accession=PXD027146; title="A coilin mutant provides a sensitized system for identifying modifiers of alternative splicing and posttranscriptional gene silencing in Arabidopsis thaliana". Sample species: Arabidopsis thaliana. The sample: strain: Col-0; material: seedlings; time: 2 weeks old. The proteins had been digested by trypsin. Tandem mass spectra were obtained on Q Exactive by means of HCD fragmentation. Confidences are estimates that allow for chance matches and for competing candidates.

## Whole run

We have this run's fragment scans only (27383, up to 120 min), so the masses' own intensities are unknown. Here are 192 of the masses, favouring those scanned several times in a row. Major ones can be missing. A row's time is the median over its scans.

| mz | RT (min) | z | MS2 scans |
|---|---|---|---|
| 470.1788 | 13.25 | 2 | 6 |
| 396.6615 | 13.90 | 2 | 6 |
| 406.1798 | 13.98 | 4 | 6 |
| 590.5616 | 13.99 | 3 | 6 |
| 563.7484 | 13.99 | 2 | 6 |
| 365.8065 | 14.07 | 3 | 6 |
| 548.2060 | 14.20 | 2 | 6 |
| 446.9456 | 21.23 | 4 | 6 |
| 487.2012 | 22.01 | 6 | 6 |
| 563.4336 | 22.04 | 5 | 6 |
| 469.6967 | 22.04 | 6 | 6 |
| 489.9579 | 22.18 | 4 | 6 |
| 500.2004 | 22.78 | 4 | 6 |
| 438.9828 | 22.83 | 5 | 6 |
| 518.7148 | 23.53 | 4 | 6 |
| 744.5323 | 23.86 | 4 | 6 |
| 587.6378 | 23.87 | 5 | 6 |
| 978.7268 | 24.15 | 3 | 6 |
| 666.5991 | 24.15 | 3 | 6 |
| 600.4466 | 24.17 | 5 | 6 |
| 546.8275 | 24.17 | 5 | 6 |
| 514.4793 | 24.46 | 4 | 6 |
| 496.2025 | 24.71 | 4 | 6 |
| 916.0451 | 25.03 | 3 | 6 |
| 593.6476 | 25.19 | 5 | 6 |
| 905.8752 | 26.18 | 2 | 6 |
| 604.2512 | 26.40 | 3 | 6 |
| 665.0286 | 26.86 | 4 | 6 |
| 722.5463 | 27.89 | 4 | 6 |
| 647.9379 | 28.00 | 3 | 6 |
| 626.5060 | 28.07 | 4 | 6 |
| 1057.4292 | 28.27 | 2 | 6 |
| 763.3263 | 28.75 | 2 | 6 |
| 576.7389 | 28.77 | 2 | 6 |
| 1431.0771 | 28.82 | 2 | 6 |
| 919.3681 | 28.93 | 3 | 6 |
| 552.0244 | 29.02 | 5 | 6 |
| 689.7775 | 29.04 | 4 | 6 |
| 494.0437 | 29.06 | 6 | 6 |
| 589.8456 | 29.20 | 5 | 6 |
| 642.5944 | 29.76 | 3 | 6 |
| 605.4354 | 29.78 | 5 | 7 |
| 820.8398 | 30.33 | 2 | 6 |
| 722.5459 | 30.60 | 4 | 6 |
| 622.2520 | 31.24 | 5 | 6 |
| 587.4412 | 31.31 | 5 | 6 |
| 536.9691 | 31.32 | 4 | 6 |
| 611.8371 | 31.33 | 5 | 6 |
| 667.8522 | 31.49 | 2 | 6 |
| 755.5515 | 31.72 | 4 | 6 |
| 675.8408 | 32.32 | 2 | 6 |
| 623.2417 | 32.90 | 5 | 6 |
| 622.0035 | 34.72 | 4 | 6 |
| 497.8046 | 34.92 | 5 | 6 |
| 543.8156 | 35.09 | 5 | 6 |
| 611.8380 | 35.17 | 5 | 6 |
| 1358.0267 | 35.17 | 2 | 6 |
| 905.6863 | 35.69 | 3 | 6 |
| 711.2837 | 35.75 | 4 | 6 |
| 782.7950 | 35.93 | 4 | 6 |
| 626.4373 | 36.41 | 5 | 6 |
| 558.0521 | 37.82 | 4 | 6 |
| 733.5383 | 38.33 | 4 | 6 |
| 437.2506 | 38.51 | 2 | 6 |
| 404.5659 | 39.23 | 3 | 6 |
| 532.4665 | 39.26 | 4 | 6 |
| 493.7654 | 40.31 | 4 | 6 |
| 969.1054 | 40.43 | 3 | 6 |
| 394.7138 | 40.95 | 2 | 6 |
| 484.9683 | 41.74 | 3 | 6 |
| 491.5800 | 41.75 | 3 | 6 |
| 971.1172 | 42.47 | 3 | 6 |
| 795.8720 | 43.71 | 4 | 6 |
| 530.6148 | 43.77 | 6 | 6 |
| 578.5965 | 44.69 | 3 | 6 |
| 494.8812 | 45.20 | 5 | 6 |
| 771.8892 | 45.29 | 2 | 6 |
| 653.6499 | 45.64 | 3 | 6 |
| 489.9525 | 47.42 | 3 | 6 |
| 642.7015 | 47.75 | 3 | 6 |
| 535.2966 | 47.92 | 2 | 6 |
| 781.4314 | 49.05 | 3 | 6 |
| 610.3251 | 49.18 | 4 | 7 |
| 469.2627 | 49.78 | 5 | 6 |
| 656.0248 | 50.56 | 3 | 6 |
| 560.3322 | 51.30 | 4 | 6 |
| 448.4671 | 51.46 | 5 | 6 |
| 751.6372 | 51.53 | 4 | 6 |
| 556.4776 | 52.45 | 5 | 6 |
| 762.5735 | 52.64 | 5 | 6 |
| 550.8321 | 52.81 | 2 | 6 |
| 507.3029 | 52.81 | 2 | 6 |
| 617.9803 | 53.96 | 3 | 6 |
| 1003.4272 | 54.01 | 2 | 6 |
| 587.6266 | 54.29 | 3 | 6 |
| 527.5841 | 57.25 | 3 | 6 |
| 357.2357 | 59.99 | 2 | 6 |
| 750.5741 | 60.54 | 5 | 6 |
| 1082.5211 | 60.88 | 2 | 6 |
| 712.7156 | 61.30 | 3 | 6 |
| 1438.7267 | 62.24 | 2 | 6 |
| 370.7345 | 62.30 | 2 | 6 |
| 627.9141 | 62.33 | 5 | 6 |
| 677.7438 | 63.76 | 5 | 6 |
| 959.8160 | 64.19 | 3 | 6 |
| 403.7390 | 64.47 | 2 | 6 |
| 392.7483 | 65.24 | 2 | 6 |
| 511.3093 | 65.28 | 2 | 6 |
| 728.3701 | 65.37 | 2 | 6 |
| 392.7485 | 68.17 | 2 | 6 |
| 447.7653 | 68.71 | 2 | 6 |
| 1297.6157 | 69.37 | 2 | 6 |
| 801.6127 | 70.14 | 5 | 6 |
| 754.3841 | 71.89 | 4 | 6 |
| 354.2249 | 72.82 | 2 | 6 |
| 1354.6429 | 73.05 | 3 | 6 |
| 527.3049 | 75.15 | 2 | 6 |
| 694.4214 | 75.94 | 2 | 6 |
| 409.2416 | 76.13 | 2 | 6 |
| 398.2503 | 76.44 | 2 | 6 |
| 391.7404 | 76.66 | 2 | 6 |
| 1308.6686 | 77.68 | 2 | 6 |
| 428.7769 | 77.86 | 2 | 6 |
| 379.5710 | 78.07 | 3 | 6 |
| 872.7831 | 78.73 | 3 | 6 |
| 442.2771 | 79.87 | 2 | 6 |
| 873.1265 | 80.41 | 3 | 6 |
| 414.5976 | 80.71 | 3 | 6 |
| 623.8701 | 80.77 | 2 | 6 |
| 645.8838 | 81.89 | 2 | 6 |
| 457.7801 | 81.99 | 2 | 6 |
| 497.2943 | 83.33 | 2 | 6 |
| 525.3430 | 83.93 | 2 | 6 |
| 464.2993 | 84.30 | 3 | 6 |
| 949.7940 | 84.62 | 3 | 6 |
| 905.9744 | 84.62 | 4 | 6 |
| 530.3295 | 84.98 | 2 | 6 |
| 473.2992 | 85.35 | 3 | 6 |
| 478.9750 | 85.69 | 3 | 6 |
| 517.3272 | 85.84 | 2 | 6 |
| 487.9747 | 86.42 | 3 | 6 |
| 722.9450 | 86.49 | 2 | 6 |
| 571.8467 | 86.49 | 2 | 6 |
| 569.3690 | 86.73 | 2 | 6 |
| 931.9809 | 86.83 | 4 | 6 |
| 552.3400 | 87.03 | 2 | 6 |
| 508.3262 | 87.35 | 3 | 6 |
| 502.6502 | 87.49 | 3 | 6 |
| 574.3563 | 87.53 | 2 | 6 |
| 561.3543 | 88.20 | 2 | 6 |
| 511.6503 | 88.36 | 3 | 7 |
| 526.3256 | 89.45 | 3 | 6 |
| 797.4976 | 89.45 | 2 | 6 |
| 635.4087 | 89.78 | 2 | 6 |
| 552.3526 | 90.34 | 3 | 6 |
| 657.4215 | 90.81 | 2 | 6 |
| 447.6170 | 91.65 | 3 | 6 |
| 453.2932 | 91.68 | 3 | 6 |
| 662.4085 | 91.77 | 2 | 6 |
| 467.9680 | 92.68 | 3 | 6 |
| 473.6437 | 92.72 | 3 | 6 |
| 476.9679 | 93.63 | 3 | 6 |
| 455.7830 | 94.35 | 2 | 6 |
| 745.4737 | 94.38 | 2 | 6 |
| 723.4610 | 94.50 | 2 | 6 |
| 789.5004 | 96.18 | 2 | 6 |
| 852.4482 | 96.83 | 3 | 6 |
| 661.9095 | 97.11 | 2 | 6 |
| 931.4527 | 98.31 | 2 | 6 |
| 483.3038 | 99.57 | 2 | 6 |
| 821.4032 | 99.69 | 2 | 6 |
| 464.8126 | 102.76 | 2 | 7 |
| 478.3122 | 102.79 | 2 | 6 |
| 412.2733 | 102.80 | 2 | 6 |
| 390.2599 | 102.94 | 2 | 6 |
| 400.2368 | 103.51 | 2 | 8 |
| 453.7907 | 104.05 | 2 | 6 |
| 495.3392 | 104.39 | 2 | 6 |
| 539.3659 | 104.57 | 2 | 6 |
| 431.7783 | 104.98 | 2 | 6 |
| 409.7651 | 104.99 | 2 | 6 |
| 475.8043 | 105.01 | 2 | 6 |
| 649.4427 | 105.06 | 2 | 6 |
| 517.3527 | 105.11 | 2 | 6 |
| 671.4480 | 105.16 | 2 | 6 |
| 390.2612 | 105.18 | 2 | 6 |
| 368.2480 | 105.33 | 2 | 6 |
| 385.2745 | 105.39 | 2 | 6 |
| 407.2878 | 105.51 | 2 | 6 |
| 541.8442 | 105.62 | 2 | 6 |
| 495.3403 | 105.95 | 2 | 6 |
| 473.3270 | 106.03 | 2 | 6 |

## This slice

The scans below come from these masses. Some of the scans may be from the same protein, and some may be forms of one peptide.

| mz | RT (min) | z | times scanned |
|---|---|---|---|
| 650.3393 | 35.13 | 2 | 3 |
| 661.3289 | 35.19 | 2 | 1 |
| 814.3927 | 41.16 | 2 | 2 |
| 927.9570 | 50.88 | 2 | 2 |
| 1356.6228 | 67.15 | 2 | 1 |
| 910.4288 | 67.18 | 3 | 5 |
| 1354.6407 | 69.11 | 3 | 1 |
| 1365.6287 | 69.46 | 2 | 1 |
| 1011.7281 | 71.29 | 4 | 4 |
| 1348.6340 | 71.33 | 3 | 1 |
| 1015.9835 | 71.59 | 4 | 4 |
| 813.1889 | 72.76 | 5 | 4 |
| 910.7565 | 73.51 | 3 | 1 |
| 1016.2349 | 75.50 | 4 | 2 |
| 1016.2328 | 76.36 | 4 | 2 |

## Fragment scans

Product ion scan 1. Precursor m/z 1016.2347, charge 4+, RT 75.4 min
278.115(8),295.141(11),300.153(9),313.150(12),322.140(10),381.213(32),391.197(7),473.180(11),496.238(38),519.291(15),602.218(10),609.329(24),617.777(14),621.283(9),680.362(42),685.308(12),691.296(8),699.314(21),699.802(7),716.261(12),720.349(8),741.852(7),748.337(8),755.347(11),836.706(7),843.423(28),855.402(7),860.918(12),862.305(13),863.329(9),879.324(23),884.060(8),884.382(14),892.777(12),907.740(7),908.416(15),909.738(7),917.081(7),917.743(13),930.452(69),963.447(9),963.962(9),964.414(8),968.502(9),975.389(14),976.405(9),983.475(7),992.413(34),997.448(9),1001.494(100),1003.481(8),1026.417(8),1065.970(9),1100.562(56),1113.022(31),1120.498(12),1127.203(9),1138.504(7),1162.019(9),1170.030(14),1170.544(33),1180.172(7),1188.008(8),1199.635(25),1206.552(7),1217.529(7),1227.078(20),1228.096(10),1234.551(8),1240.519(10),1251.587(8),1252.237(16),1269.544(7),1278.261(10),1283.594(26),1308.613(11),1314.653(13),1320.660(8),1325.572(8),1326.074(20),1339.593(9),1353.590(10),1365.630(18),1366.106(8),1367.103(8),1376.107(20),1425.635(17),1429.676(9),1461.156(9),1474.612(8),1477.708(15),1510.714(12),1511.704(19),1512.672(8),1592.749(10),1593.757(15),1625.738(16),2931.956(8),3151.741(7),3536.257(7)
Peak annotations: y9 = 1001.494, y8 = 930.452, y10 = 1100.562, y6 = 680.362, y4 = 496.238, y21^2+ = 1170.544, y3 = 381.213, y20^2+ = 1113.022, y7 = 843.423, y11 = 1199.635, y5 = 609.329, y22^2+ = 1227.078, y24^2+ = 1365.630, y14 13C = 1593.757, y13 = 1477.708, int(NYIK) = 519.291, y12 = 1314.653, int(PSQC[+57.0215]EN) = 716.261, y15^2+ = 860.918, int(PSQ) = 313.150, int(PSQ-H2O) = 295.141, int(PSQC[+57.0215]) = 473.180, y23^2+ = 1308.613, y14 = 1592.749, int(ASY) = 322.140, int(AID) = 300.153, y21-NH3^2+ = 1162.019, y25^2+ = 1429.676, int(NY) = 278.115, y32^3+ = 1251.587, b23-NH3^2+ = 1366.106, y9-H2O = 983.475, int(NYI) = 391.197
Match: VIPSQC[+57.0215]ENYIKNYIN[+0.9840]GGQFDKDYDVVASYAIDYAK, almost certain

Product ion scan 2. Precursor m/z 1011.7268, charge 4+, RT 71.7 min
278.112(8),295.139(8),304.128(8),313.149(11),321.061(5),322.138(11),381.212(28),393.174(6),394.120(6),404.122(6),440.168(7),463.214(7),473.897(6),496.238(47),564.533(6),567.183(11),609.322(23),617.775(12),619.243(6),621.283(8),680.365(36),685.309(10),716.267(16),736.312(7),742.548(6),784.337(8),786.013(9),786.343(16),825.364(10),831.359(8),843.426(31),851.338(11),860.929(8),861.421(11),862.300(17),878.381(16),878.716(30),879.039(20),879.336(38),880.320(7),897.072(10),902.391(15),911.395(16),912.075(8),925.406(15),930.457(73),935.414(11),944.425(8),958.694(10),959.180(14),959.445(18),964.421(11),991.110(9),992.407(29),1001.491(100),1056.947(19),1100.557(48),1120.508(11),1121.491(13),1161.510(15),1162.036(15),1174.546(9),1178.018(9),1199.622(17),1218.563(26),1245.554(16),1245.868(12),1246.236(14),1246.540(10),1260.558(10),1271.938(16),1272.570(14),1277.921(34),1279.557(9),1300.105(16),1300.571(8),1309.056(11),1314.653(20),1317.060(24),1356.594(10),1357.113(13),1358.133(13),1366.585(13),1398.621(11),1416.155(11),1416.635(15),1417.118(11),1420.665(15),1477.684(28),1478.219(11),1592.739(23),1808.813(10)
Peak annotations: y9 = 1001.491, y8 = 930.457, y10 = 1100.557, y4 = 496.238, y6 = 680.365, y33^3+ = 1277.921, y7 = 843.426, y3 = 381.212, y5 = 609.322, y14 = 1592.739, y12 = 1314.653, y11 = 1199.622, int(PSQC[+57.0215]EN) = 716.267, b8-NH3 = 911.395, y32^3+ = 1245.554, y25^2+ = 1420.665, y21^2+ = 1161.510, b23-NH3^2+ = 1357.113, int(ASY) = 322.138, int(PSQ) = 313.149, int(C[+57.0215]ENY) = 567.183, y29^3+ = 1120.508, y33^4+ = 958.694, int(ASY-H2O) = 304.128, y15^2+ = 860.929, int(PSQ-H2O) = 295.139, int(YAID) = 463.214, int(ASYA) = 393.174, int(C[+57.0215]EN) = 404.122, int(DYD) = 394.120
Match: VIPSQC[+57.0215]ENYIKNYIN[-17.0265]GGQFDKDYDVVASYAIDYAK, less likely or VIPSQC[+57.0215]ENYIKNYINGGQ[-17.0265]FDKDYDVVASYAIDYAK, less likely or VIPSQC[+57.0215]ENYIKN[-17.0265]YINGGQFDKDYDVVASYAIDYAK, less likely or VIPSQC[+57.0215]EN[-17.0265]YIKNYINGGQFDKDYDVVASYAIDYAK, less likely
The site of the modification is ambiguous.

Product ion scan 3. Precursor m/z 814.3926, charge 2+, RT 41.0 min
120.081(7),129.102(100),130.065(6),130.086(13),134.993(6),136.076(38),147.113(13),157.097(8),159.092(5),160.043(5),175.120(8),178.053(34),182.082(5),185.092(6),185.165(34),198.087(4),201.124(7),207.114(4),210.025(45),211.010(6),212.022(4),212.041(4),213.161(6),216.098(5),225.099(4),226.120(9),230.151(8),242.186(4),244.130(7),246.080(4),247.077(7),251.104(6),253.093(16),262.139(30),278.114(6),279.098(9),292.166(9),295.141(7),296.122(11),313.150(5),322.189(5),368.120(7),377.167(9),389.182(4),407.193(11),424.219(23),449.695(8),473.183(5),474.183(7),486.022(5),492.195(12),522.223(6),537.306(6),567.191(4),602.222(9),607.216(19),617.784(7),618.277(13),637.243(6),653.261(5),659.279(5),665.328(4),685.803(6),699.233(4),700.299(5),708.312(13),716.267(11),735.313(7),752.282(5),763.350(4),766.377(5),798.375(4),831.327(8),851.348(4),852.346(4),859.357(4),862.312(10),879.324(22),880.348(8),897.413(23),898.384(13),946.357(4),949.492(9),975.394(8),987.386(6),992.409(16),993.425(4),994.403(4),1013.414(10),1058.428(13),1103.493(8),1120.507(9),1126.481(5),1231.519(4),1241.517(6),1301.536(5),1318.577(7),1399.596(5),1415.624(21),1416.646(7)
Peak annotations: Y immonium = 136.076, a2 = 185.165, y3 = 424.219, y11 = 1415.624, y11^2+ = 708.312, y2 = 296.122, y3-NH3 = 407.193, y2-NH3 = 279.098, y8 = 1103.493, y10 = 1318.577, y4 = 537.306, b2 = 213.161, y2-H2O = 278.114, y1 = 182.082, y10-NH3 = 1301.536, y9 = 1231.519
Match: VIPSQC[+57.0215]ENYIKNY, almost certain

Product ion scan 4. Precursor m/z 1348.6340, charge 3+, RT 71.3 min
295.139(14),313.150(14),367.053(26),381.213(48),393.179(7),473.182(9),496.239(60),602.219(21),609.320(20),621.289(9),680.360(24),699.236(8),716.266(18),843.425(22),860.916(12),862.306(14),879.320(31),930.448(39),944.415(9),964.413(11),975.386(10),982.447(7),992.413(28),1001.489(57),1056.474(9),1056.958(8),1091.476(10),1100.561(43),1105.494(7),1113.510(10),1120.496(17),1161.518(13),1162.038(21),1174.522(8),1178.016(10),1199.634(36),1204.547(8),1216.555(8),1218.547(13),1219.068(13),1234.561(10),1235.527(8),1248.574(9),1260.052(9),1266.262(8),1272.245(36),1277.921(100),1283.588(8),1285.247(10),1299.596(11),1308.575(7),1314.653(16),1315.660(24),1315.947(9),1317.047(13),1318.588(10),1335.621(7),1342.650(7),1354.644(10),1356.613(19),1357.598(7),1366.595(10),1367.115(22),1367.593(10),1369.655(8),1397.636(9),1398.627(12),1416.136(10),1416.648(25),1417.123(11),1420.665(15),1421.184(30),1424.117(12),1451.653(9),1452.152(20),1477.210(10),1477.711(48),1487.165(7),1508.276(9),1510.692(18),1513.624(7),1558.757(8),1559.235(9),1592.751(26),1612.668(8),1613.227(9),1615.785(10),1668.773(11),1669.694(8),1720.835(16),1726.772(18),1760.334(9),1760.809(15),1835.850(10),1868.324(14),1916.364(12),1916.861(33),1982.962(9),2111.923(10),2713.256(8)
Relative to scan 1, this peptide measures about 18.03 Da lighter. Recurring here: that scan's y8, y9, y10, y11, y12, y13, y14 and y15^2+. Moved by the same mass, divided by the ion's charge: scan 1's y21^2+ to 1161.518, y23^2+ to 1299.596, y24^2+ to 1356.613, y25^2+ to 1420.665.
Peak annotations: y33^3+ = 1277.921, y4 = 496.239, y9 = 1001.489, y3 = 381.213, y13 = 1477.711, y10 = 1100.561, y8 = 930.448, y11 = 1199.634, b17-NH3 = 1916.861, y14 = 1592.751, b11-NH3 = 1315.660, y6 = 680.360, y7 = 843.425, int(PSQC[+57.0215]E) = 602.219, y5 = 609.320, y24^2+ = 1356.613, int(PSQC[+57.0215]EN) = 716.266, y12 = 1314.653, y15 = 1720.835, y25^2+ = 1420.665, int(PSQ-H2O) = 295.139, int(PSQ) = 313.150, y21^2+ = 1161.518, y33^2+ = 1916.364, y15^2+ = 860.916, y23^2+ = 1299.596, y16 = 1835.850, y26^2+ = 1477.210, y28^2+ = 1615.785, b9 = 1091.476, int(PSQC[+57.0215]) = 473.182, y30^2+ = 1760.334, y17 = 1982.962, b10 = 1204.547, b23-NH3 = 2713.256, y27^2+ = 1558.757, p-H2O^3+ = 1342.650
Match: VIPSQC[+57.0215]ENYIKNYIN[-17.0265]GGQFDKDYDVVASYAIDYAK, about even or VIPSQC[+57.0215]ENYIKNYINGGQ[-17.0265]FDKDYDVVASYAIDYAK, less likely
The site of the modification is ambiguous.

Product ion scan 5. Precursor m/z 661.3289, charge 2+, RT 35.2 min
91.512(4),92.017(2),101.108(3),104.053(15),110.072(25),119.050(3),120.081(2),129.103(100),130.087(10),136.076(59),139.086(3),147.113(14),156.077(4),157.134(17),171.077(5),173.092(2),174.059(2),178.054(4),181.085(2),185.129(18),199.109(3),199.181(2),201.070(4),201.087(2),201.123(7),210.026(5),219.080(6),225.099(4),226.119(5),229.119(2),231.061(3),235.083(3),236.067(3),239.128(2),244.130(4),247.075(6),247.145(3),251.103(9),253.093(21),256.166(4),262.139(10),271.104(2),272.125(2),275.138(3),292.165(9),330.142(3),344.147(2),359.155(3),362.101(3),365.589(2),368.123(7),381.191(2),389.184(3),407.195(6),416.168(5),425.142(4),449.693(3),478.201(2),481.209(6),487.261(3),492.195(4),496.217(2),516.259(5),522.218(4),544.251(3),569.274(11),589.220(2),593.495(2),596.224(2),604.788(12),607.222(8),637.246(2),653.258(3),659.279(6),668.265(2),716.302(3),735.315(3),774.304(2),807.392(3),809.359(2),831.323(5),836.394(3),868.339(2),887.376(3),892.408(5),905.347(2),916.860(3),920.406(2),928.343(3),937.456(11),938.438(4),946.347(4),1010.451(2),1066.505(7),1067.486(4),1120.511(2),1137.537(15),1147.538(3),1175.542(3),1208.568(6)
Peak annotations: y1-H2O = 129.103, b2 = 185.129, a2 = 157.134, y10 = 1137.537, y1 = 147.113, y11^2+ = 604.788, y10^2+ = 569.274, y1-NH3 = 130.087, y9 = 1066.505, y11 = 1208.568, b4 = 407.195, b9 = 892.408, b3 = 256.166, b11 = 1175.542, b4-H2O = 389.184, int(TNN) = 330.142, K immonium = 101.108, y4 = 487.261, y10-NH3 = 1120.511
Match: LAAETNNVGPWK with a sodium ion in place of a proton (+21.982 Da); the site is not settled, highly likely

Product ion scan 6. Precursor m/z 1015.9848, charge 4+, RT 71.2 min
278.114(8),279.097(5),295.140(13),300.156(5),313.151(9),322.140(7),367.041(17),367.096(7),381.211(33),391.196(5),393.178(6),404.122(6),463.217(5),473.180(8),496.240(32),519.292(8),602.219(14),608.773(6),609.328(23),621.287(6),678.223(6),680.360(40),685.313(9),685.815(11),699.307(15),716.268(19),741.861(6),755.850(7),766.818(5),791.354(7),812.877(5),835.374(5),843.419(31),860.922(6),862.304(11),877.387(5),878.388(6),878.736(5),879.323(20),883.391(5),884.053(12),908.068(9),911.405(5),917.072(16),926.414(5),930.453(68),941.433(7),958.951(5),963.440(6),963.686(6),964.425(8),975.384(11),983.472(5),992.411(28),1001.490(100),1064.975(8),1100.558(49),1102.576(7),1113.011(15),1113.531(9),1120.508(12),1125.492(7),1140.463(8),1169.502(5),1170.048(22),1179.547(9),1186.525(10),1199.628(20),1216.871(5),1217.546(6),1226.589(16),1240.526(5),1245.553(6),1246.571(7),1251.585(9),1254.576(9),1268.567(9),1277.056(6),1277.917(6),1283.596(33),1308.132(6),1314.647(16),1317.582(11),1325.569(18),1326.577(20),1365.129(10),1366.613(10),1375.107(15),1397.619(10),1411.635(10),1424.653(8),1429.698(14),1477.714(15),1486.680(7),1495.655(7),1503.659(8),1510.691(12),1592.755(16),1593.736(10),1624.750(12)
Against scan 1, this peptide measures about 1.00 Da lighter. Shared peaks include that scan's y9, y10, y11, y12, y13, y14, y15^2+ and y20^2+. Moved by the same mass, divided by the ion's charge: that scan's y21^2+ to 1170.048, y22^2+ to 1226.589, y23^2+ to 1308.132, y24^2+ to 1365.129.
Peak annotations: y9 = 1001.490, y8 = 930.453, y10 = 1100.558, y6 = 680.360, y3 = 381.211, y33^3+ = 1283.596, y4 = 496.240, y7 = 843.419, y5 = 609.328, y21^2+ = 1170.048, y11 = 1199.628, int(PSQC[+57.0215]EN) = 716.268, y12 = 1314.647, y14 = 1592.755, y22^2+ = 1226.589, y13 = 1477.714, y20^2+ = 1113.011, int(PSQC[+57.0215]E) = 602.219, int(PSQ-H2O) = 295.140, y24^2+ = 1365.129, y30^3+ = 1179.547, int(PSQ) = 313.151, b19^2+ = 1113.531, int(NYIK) = 519.292, int(NY) = 278.114, int(PSQC[+57.0215]) = 473.180, int(ASY) = 322.140, y15^2+ = 860.922, int(ASYA) = 393.178, y23^2+ = 1308.132, int(C[+57.0215]EN) = 404.122, y9-H2O = 983.472, int(YAID) = 463.217, int(NYI) = 391.196, b8-NH3 = 911.405, int(DY) = 279.097, int(AID) = 300.156
Match: VIPSQC[+57.0215]ENYIKNYINGGQFDKDYDVVASYAIDYAK, almost certain

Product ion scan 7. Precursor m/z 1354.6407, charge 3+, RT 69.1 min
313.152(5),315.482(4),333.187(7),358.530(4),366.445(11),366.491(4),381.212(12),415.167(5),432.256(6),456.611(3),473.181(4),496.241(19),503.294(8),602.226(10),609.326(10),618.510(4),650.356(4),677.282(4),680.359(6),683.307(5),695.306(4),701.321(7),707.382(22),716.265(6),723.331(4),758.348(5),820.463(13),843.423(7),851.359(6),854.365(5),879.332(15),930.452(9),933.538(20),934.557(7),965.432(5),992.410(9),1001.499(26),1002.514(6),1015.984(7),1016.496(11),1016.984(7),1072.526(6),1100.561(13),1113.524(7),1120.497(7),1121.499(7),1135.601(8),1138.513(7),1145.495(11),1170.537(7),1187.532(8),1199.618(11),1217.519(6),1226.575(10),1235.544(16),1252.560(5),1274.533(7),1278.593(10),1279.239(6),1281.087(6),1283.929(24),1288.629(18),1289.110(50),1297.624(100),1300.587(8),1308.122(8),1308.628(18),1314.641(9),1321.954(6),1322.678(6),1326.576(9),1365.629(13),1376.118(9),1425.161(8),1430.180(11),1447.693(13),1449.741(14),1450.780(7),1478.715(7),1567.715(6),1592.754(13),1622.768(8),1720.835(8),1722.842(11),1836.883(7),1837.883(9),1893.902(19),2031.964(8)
The same neutral mass as scan 1, at another charge, but 6 min earlier. The peaks in common include scan 1's y9, y10, y11, y12, y14, y21^2+, y23^2+ and y24^2+.
Peak annotations: y12-NH3 = 1297.624, y9 = 1001.499, y33^3+ = 1283.929, y4 = 496.241, y23^2+ = 1308.628, y14 = 1592.754, y10 = 1100.561, y24^2+ = 1365.629, y3 = 381.212, b14 = 1722.842, y11 = 1199.618, int(PSQC[+57.0215]E) = 602.226, y5 = 609.326, b21-H2O^2+ = 1226.575, b15 = 1837.883, y8 = 930.452, y12 = 1314.641, b10-NH3 = 1187.532, y15 = 1720.835, y21^2+ = 1170.537, y7 = 843.423, int(PSQC[+57.0215]EN) = 716.265, y6 = 680.359, int(PSQ) = 313.152, int(PSQC[+57.0215]) = 473.181
Match: VIPSQC[+57.0215]ENYIKNYIN[+0.9840]GGQFDKDYDVVASYAIDYAK, about even or VIPSQC[+57.0215]ENYIKN[+0.9840]YINGGQFDKDYDVVASYAIDYAK, less likely or VIPSQC[+57.0215]ENYIKNYINGGQ[+0.9840]FDKDYDVVASYAIDYAK, less likely
The site of the modification is ambiguous.

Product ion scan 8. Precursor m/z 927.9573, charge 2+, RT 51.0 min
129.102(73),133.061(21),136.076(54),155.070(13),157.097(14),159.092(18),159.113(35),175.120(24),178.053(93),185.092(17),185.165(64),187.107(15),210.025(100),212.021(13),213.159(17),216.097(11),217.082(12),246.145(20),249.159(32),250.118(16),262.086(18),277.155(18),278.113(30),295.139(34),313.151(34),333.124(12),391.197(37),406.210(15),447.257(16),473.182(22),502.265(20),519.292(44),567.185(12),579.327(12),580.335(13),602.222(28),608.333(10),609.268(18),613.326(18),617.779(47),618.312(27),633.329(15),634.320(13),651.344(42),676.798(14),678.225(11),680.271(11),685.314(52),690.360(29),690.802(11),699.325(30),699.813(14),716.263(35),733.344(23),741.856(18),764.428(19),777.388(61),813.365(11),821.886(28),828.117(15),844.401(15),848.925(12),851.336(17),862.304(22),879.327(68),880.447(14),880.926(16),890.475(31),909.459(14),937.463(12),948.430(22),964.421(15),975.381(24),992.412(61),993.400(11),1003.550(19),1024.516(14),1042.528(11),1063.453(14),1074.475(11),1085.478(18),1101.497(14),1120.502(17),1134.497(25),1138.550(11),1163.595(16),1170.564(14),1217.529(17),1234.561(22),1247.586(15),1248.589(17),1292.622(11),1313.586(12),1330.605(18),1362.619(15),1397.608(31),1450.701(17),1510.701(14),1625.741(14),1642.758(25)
Against scan 3, the neutral mass is about 227.13 Da heavier. Recurring here: that scan's b2. Shifted by that mass, divided by the ion's charge: scan 3's y3 to 651.344 (y5 here), y4 to 764.428 (y6 here), y8 to 1330.605 (y10 here), y11 to 1642.758 (y13 here), y11^2+ to 821.886 (y13^2+ here).
Peak annotations: a2 = 185.165, Y immonium = 136.076, y5 = 651.344, y3-H2O = 391.197, y13^2+ = 821.886, y13 = 1642.758, y1 = 133.061, y2 = 246.145, y6 = 764.428, y10 = 1330.605, b2 = 213.159, y8-NH3 = 1024.516, y5-NH3 = 634.320, y10-NH3 = 1313.586, y13-NH3^2+ = 813.365
Match: VIPSQC[+57.0215]ENYIKNYIN, highly likely

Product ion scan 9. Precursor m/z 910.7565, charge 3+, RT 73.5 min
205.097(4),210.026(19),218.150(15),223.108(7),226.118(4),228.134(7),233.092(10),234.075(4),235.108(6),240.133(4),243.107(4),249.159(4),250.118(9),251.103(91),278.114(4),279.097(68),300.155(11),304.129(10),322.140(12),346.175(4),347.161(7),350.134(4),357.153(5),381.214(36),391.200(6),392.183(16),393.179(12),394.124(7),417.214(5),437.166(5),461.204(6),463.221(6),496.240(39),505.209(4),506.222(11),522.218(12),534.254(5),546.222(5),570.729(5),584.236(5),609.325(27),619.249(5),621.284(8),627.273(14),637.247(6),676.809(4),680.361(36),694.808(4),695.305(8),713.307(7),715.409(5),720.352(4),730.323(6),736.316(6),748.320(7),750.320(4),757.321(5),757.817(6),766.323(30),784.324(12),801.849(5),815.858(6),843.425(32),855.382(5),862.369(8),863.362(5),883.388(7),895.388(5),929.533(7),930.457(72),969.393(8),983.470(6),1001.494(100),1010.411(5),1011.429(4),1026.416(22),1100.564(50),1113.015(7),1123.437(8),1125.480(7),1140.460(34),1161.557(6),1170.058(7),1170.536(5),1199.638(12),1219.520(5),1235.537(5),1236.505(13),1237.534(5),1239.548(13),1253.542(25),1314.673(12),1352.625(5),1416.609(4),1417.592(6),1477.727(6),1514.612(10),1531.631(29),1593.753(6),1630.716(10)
Against scan 1, the neutral mass is about 1331.66 Da lighter. The peaks in common include that scan's y7, y8, y9, y10, y11, y12, y13 and y20^2+.
Peak annotations: y9 = 1001.494, a2 = 251.103, y8 = 930.457, b2 = 279.097, y10 = 1100.564, y4 = 496.240, y3 = 381.214, y6 = 680.361, y7 = 843.425, b13^2+ = 766.323, b13 = 1531.631, y5 = 609.325, b11 = 1253.542, b3 = 392.183, y2 = 218.150, b11^2+ = 627.273, b11-NH3 = 1236.505, int(ASYA) = 393.179, y11 = 1199.638, y12 = 1314.673, int(ASY) = 322.140, int(DKDY) = 522.218, int(AID) = 300.155, b4 = 506.222, int(ASY-H2O) = 304.129, b14 = 1630.716, b13-NH3 = 1514.612, int(DYD) = 394.124, b7 = 748.320, y21^2+ = 1170.058, y20^2+ = 1113.015, int(IN) = 228.134, b13-NH3^2+ = 757.817, int(YAID) = 463.221, b7-H2O = 730.323, int(YIN) = 391.200, y9-H2O = 983.470, int(YA) = 235.108, y13 = 1477.727, b14^2+ = 815.858, b8 = 895.388, b9 = 1010.411, b13-H2O^2+ = 757.321, b5-NH3 = 546.222, int(NGGQ) = 357.153, b11-H2O = 1235.537, int(DYA) = 350.134, int(GGQ) = 243.107, b12 = 1416.609
Match: N[+0.9840]YINGGQFDKDYDVVASYAIDYAK, more likely than not or NYIN[+0.9840]GGQFDKDYDVVASYAIDYAK, less likely
The site of the modification is ambiguous.

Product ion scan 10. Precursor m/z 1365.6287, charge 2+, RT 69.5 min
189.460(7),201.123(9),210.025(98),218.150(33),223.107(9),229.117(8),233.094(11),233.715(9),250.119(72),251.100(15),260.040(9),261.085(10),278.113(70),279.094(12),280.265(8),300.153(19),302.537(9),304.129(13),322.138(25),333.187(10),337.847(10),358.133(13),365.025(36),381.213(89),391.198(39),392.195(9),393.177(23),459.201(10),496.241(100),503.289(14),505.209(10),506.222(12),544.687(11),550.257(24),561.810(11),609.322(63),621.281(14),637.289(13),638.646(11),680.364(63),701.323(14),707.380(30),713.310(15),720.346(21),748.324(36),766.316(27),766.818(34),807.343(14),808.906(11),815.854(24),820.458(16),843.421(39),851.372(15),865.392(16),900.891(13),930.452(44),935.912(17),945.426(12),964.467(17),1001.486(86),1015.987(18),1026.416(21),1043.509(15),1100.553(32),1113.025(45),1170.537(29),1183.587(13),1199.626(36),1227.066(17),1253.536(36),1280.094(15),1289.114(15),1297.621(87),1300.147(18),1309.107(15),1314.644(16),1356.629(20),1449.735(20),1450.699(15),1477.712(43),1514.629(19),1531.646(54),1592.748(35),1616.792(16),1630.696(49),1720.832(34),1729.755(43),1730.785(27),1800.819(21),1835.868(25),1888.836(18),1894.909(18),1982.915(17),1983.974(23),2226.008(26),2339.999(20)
Against scan 1, this peptide measures about 1331.67 Da lighter. Shared peaks include that scan's y10, y11, y12, y13, y14, y20^2+, y21^2+ and y22^2+.
Peak annotations: y4 = 496.241, y3 = 381.213, y12-NH3 = 1297.621, y9 = 1001.486, a2 = 250.119, b2 = 278.113, y5 = 609.322, y6 = 680.364, b13 = 1531.646, b14 = 1630.696, y20^2+ = 1113.025, y8 = 930.452, y13 = 1477.712, b15 = 1729.755, b3 = 391.198, y7 = 843.421, y11 = 1199.626, b7 = 748.324, b11 = 1253.536, y14 = 1592.748, y15 = 1720.832, b13^2+ 13C = 766.818, y2 = 218.150, y10 = 1100.553, y21^2+ = 1170.537, b13^2+ = 766.316, y16 = 1835.868, int(ASY) = 322.138, b14^2+ = 815.854, int(ASYA) = 393.177, b16 = 1800.819, p-H2O^2+ = 1356.629, int(AID) = 300.153, b13-NH3 = 1514.629, b17-NH3^2+ = 935.912, y17 = 1982.915, y22^2+ = 1227.066, y12 = 1314.644, b15^2+ = 865.392, int(SY) = 251.100, b14-NH3^2+ = 807.343, int(N[+0.9840]GGQ) = 358.133, int(ASY-H2O) = 304.129, b16^2+ = 900.891, b4 = 506.222, b2-NH3 = 261.085, y2-NH3 = 201.123, int(SY-CO) = 223.107, int(IN[+0.9840]) = 229.117
Match: NYIN[+0.9840]GGQFDKDYDVVASYAIDYAK, almost certain

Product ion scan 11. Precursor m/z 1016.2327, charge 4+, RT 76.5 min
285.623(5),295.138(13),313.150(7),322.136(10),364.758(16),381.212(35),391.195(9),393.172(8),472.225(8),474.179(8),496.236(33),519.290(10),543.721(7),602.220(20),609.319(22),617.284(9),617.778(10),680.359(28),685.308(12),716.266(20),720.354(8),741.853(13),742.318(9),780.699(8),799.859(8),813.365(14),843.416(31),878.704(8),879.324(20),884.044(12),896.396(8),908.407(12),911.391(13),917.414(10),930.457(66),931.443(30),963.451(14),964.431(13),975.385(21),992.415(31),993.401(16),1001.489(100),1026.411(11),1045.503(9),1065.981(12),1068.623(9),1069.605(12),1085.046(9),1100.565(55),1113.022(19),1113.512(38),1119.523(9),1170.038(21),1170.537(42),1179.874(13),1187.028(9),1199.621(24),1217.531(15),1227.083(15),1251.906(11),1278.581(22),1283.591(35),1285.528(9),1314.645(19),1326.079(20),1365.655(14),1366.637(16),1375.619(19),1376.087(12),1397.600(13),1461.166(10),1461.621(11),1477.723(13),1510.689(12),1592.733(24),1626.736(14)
The same precursor as scan 1. The peaks in common include scan 1's y11, y12, y13, y14, y20^2+, y21^2+, y22^2+ and y24^2+.
Peak annotations: y9 = 1001.489, y8 = 930.457, y10 = 1100.565, y21^2+ = 1170.537, y3 = 381.212, y4 = 496.236, y7 = 843.416, y6 = 680.359, y11 = 1199.621, y14 = 1592.733, y5 = 609.319, int(PSQC[+57.0215]E) = 602.220, int(PSQC[+57.0215]EN) = 716.266, y20^2+ = 1113.022, y12 = 1314.645, y22^2+ = 1227.083, y24^2+ = 1365.655, int(PSQ-H2O) = 295.138, y13 = 1477.723, b8-NH3 = 911.391, y30^3+ = 1179.874, int(ASY) = 322.136, int(NYIK) = 519.290, int(NYI) = 391.195, y27^3+ = 1045.503, y21^3+ = 780.699, int(PSQ) = 313.150
Match: VIPSQC[+57.0215]ENYIKNYIN[+0.9840]GGQFDKDYDVVASYAIDYAK, highly likely or VIPSQC[+57.0215]ENYIKNYINGGQ[+0.9840]FDKDYDVVASYAIDYAK, less likely
The site of the modification is ambiguous.

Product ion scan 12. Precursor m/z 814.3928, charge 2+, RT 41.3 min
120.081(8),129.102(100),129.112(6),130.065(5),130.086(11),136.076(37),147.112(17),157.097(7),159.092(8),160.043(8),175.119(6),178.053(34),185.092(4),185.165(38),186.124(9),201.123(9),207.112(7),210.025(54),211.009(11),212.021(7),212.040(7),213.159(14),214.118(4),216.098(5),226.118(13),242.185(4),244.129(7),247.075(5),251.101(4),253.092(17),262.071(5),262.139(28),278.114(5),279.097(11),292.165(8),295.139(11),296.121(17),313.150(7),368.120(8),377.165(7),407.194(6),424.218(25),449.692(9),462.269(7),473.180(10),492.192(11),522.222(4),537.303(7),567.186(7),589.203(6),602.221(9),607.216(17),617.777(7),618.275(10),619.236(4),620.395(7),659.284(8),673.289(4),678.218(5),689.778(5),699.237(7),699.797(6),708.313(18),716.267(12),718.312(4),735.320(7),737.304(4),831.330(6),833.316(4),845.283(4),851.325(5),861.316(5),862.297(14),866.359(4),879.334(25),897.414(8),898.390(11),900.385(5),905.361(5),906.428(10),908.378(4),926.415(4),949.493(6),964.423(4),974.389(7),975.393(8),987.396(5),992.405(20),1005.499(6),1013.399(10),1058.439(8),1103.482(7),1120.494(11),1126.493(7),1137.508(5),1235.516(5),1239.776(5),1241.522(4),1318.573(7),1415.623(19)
The same precursor as scan 3 and at about the same time. The peaks in common include scan 3's b2, y2, y3, y4, y8, y10, y11 and y11^2+.
Peak annotations: a2 = 185.165, Y immonium = 136.076, y3 = 424.218, y11 = 1415.623, y11^2+ = 708.313, y2 = 296.121, b2 = 213.159, int(PSQC[+57.0215]EN) = 716.267, int(PSQ-H2O) = 295.139, y2-NH3 = 279.097, int(PSQC[+57.0215]) = 473.180, int(PSQC[+57.0215]E) = 602.221, int(C[+57.0215]ENY) = 567.186, y4 = 537.303, int(PSQ) = 313.150, y8 = 1103.482, y10 = 1318.573, y3-NH3 = 407.194, y11-NH3^2+ = 699.797, y2-H2O = 278.114, y7-NH3 = 926.415
Match: VIPSQC[+57.0215]ENYIKNY, almost certain

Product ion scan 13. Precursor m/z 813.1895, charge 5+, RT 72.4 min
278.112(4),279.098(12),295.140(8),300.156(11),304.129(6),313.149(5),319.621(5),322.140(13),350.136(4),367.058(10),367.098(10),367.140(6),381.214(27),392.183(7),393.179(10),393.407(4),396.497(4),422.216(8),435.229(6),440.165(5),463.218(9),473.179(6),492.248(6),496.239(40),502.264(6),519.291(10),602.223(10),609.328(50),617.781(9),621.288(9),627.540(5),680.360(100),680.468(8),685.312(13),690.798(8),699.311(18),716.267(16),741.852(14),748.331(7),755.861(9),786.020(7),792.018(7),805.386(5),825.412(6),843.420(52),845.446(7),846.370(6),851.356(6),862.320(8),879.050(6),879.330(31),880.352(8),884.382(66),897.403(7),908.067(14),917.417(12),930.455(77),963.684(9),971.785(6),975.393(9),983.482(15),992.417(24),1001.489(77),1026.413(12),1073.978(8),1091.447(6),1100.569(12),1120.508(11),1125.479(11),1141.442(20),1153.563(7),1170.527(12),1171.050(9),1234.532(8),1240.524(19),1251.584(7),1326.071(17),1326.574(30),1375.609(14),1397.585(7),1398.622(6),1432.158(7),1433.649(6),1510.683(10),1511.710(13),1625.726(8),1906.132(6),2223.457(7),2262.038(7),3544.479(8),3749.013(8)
Same neutral mass as scan 1, at another charge, but 3 min earlier. Recurring here: scan 1's y5, y6, y7, y8, y9, y10, y21^2+ and y32^3+.
Peak annotations: y6 = 680.360, y8 = 930.455, y9 = 1001.489, y7 = 843.420, y5 = 609.328, y4 = 496.239, y3 = 381.214, int(PSQC[+57.0215]EN) = 716.267, y9-H2O = 983.482, int(ASY) = 322.140, y21^2+ = 1170.527, y10 = 1100.569, int(AID) = 300.156, int(NYIK) = 519.291, int(PSQC[+57.0215]E) = 602.223, int(ASYA) = 393.179, int(YAID) = 463.218, y7^2+ = 422.216, int(PSQ-H2O) = 295.140, y32^3+ = 1251.584, b24^2+ = 1432.158, int(YIN[+0.9840]) = 392.183, int(ASY-H2O) = 304.129, int(PSQC[+57.0215]) = 473.179, y7-H2O = 825.412, y9-H2O^2+ = 492.248, b13^2+ = 805.386, int(PSQ) = 313.149, int(DYA) = 350.136
Match: VIPSQC[+57.0215]ENYIKNYIN[+0.9840]GGQFDKDYDVVASYAIDYAK, about even or VIPSQC[+57.0215]ENYIKNYINGGQFDKDYDVVASYAIDYAK selected as M+1, less likely
The 1 Da shift has two readings: isotope or deamidation.

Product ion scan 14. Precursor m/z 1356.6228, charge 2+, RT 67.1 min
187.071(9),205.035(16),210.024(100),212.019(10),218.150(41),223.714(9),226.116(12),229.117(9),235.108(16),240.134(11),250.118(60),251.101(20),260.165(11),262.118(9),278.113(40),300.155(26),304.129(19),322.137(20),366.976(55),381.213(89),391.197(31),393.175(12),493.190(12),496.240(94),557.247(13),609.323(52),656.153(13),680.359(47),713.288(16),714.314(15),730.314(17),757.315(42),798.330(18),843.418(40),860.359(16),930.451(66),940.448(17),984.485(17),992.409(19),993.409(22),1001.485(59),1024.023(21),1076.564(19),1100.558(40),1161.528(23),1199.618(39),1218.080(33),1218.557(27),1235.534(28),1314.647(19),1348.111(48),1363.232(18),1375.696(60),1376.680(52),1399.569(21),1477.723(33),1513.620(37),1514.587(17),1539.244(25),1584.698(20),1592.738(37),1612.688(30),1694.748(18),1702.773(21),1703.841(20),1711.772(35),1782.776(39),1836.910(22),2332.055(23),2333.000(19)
Compared with scan 10, the neutral mass is about 18.01 Da lighter. Recurring here: scan 10's y7, y8, y9, y10, y11, y12, y13 and y14. Shifted by that mass, divided by the ion's charge: that scan's b7 to 730.314, b11 to 1235.534, b13 to 1513.620, b13^2+ to 757.315, b14 to 1612.688.
Peak annotations: y4 = 496.240, y3 = 381.213, y8 = 930.451, a2 = 250.118, y9 = 1001.485, y5 = 609.323, p-NH3^2+ = 1348.111, y6 = 680.359, b13^2+ = 757.315, y2 = 218.150, y7 = 843.418, y10 = 1100.558, b2 = 278.113, b16 = 1782.776, y11 = 1199.618, b13 = 1513.620, y14 = 1592.738, b15 = 1711.772, y13 = 1477.723, y22^2+ = 1218.080, b3 = 391.197, b14 = 1612.688, b11 = 1235.534, int(AID) = 300.155, b21 = 2332.055, y21^2+ = 1161.528, b9 13C = 993.409, a14 = 1584.698, int(SY) = 251.101, int(ASY) = 322.137, b9 = 992.409, y12 = 1314.647, int(ASY-H2O) = 304.129, b15-NH3 = 1694.748, b14-NH3^2+ = 798.330, b7 = 730.314, b7-NH3 = 713.288, b8-NH3 = 860.359, int(YA) = 235.108, int(DYDV) = 493.190, int(ASYA) = 393.175, int(ID) = 229.117
Match: NYIN[-17.0265]GGQFDKDYDVVASYAIDYAK, about even or NYINGGQ[-17.0265]FDKDYDVVASYAIDYAK, less likely
The site of the modification is ambiguous.

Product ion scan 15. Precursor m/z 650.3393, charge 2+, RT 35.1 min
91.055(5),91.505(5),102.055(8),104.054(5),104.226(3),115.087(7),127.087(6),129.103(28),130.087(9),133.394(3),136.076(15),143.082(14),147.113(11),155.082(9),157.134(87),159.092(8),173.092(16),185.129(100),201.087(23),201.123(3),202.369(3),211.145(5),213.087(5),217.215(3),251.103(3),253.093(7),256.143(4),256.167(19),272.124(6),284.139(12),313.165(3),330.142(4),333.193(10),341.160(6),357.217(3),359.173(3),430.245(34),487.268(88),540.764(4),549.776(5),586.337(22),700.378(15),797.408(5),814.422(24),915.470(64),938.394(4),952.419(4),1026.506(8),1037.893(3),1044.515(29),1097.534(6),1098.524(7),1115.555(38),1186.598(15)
Against scan 5, this peptide measures about 21.98 Da lighter. The peaks in common include that scan's b2, b3, y1 and y4. Moved by the same mass: scan 5's y9 to 1044.515, y10 to 1115.555, y11 to 1186.598.
Peak annotations: b2 = 185.129, y4 = 487.268, a2 = 157.134, y8 = 915.470, y10 = 1115.555, y3 = 430.245, y9 = 1044.515, y1-H2O = 129.103, y7 = 814.422, int(AE) = 201.087, y5 = 586.337, b3 = 256.167, int(AE-CO) = 173.092, y6 = 700.378, y11 = 1186.598, int(AA) = 143.082, int(PW) = 284.139, y1 = 147.113, y2 = 333.193, int(GP) = 155.082, y1-NH3 = 130.087, y9-H2O = 1026.506, E immonium = 102.055, W immonium = 159.092, int(AA-CO) = 115.087, y10-NH3 = 1098.524, int(GP-CO) = 127.087, int(GPW) = 341.160, y10-H2O = 1097.534, int(AAE) = 272.124, int(PW-CO) = 256.143, int(TNN) = 330.142
Match: LAAETNNVGPWK, almost certain

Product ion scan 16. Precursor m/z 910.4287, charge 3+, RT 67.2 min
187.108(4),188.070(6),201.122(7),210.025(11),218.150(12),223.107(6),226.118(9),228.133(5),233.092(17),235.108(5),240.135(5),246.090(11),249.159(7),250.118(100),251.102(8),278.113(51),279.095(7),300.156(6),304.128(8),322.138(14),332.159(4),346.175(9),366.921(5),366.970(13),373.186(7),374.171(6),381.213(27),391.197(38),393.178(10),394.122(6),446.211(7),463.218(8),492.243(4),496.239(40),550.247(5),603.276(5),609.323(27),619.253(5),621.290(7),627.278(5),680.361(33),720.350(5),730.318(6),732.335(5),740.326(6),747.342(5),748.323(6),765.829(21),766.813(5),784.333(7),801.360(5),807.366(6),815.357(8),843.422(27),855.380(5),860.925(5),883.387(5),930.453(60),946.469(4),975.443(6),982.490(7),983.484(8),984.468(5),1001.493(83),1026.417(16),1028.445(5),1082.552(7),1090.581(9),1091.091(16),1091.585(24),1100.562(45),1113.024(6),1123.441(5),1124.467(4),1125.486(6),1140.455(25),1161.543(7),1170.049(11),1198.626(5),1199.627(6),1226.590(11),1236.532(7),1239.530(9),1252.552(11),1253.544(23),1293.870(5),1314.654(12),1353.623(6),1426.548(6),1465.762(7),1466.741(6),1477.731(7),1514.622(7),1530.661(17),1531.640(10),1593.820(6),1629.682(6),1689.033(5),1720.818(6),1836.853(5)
Compared with scan 10, this peptide measures about 0.98 Da lighter. Recurring here: scan 10's y7, y8, y9, y10, y11, y12, y13 and y20^2+. Moved by the same mass, divided by the ion's charge: scan 10's b7 to 747.342, b11 to 1252.552, b13 to 1530.661, b13^2+ to 765.829, b14^2+ to 815.357.
Peak annotations: a2 = 250.118, y9 = 1001.493, y8 = 930.453, b2 = 278.113, y10 = 1100.562, y4 = 496.239, b3 = 391.197, y6 = 680.361, y3 = 381.213, y7 = 843.422, y5 = 609.323, b13^2+ = 765.829, b13 = 1530.661, int(SY-H2O) = 233.092, int(ASY) = 322.138, y2 = 218.150, y12 = 1314.654, y22^2+ = 1226.590, b11 = 1252.552, y21^2+ = 1170.049, int(ASYA) = 393.178, b14^2+ = 815.357, int(ASY-H2O) = 304.128, int(SY) = 251.102, y9-H2O = 983.484, int(YAID) = 463.218, y2-NH3 = 201.122, b3-H2O = 373.186, int(DY) = 279.095, y13 = 1477.731, y21-NH3^2+ = 1161.543, y10-H2O = 1082.552, int(SY-CO) = 223.107, y20^2+ = 1113.024, b7-NH3 = 730.318, b3-NH3 = 374.171, int(AID) = 300.156, int(DYD) = 394.122, y11 = 1199.627, b7 = 747.342, y9-NH3 = 984.468, int(YA) = 235.108, y15^2+ = 860.925, int(IN) = 228.133, y9-H2O^2+ = 492.243
Match: NYINGGQFDKDYDVVASYAIDYAK, almost certain

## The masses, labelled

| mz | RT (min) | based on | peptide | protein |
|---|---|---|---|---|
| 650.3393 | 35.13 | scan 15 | LAAETNNVGPWK | hypothetical protein (A0A7G2F1H0) |
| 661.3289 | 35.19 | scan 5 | LAAETNNVGPWK, carrying a sodium ion in place of a proton (+21.982 Da) at an undetermined site | hypothetical protein (A0A7G2F1H0) |
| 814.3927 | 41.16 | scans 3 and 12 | VIPSQC[+57.0215]ENYIKNY | hypothetical protein (A0A7G2F1H0) |
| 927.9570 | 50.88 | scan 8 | VIPSQC[+57.0215]ENYIKNYIN | hypothetical protein (A0A7G2F1H0) |
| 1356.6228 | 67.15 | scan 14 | NYIN[-17.0265]GGQFDKDYDVVASYAIDYAK (uncertain) | hypothetical protein (A0A7G2F1H0), if the peptide is right |
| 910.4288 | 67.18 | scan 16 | NYINGGQFDKDYDVVASYAIDYAK | hypothetical protein (A0A7G2F1H0) |
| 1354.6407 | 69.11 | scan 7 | VIPSQC[+57.0215]ENYIKNYIN[+0.9840]GGQFDKDYDVVASYAIDYAK (site uncertain) | hypothetical protein (A0A7G2F1H0) |
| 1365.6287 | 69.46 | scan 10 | NYIN[+0.9840]GGQFDKDYDVVASYAIDYAK | hypothetical protein (A0A7G2F1H0) |
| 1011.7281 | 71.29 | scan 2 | VIPSQC[+57.0215]ENYIKNYIN[-17.0265]GGQFDKDYDVVASYAIDYAK (only a guess) | hypothetical protein (A0A7G2F1H0), if the peptide is right |
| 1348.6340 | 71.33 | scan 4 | VIPSQC[+57.0215]ENYIKNYIN[-17.0265]GGQFDKDYDVVASYAIDYAK (uncertain) | hypothetical protein (A0A7G2F1H0), if the peptide is right |
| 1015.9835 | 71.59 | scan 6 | VIPSQC[+57.0215]ENYIKNYINGGQFDKDYDVVASYAIDYAK | hypothetical protein (A0A7G2F1H0) |
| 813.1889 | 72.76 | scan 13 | VIPSQC[+57.0215]ENYIKNYIN[+0.9840]GGQFDKDYDVVASYAIDYAK (uncertain) | hypothetical protein (A0A7G2F1H0), if the peptide is right |
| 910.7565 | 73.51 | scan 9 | N[+0.9840]YINGGQFDKDYDVVASYAIDYAK (site uncertain) | hypothetical protein (A0A7G2F1H0) |
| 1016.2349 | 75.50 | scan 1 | VIPSQC[+57.0215]ENYIKNYIN[+0.9840]GGQFDKDYDVVASYAIDYAK | hypothetical protein (A0A7G2F1H0) |
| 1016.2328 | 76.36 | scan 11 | VIPSQC[+57.0215]ENYIKNYIN[+0.9840]GGQFDKDYDVVASYAIDYAK (site uncertain) | hypothetical protein (A0A7G2F1H0) |

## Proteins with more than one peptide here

- Scans 1, 3, 5, 6, 7, 8, 9, 10, 11, 12, 15 and 16: 5 peptides of hypothetical protein (AT9943_LOCUS17021, A0A7G2F1H0). These scans cover residues 49-95 of its 501 residues. Scans 2, 4, 13 and 14 may belong here too.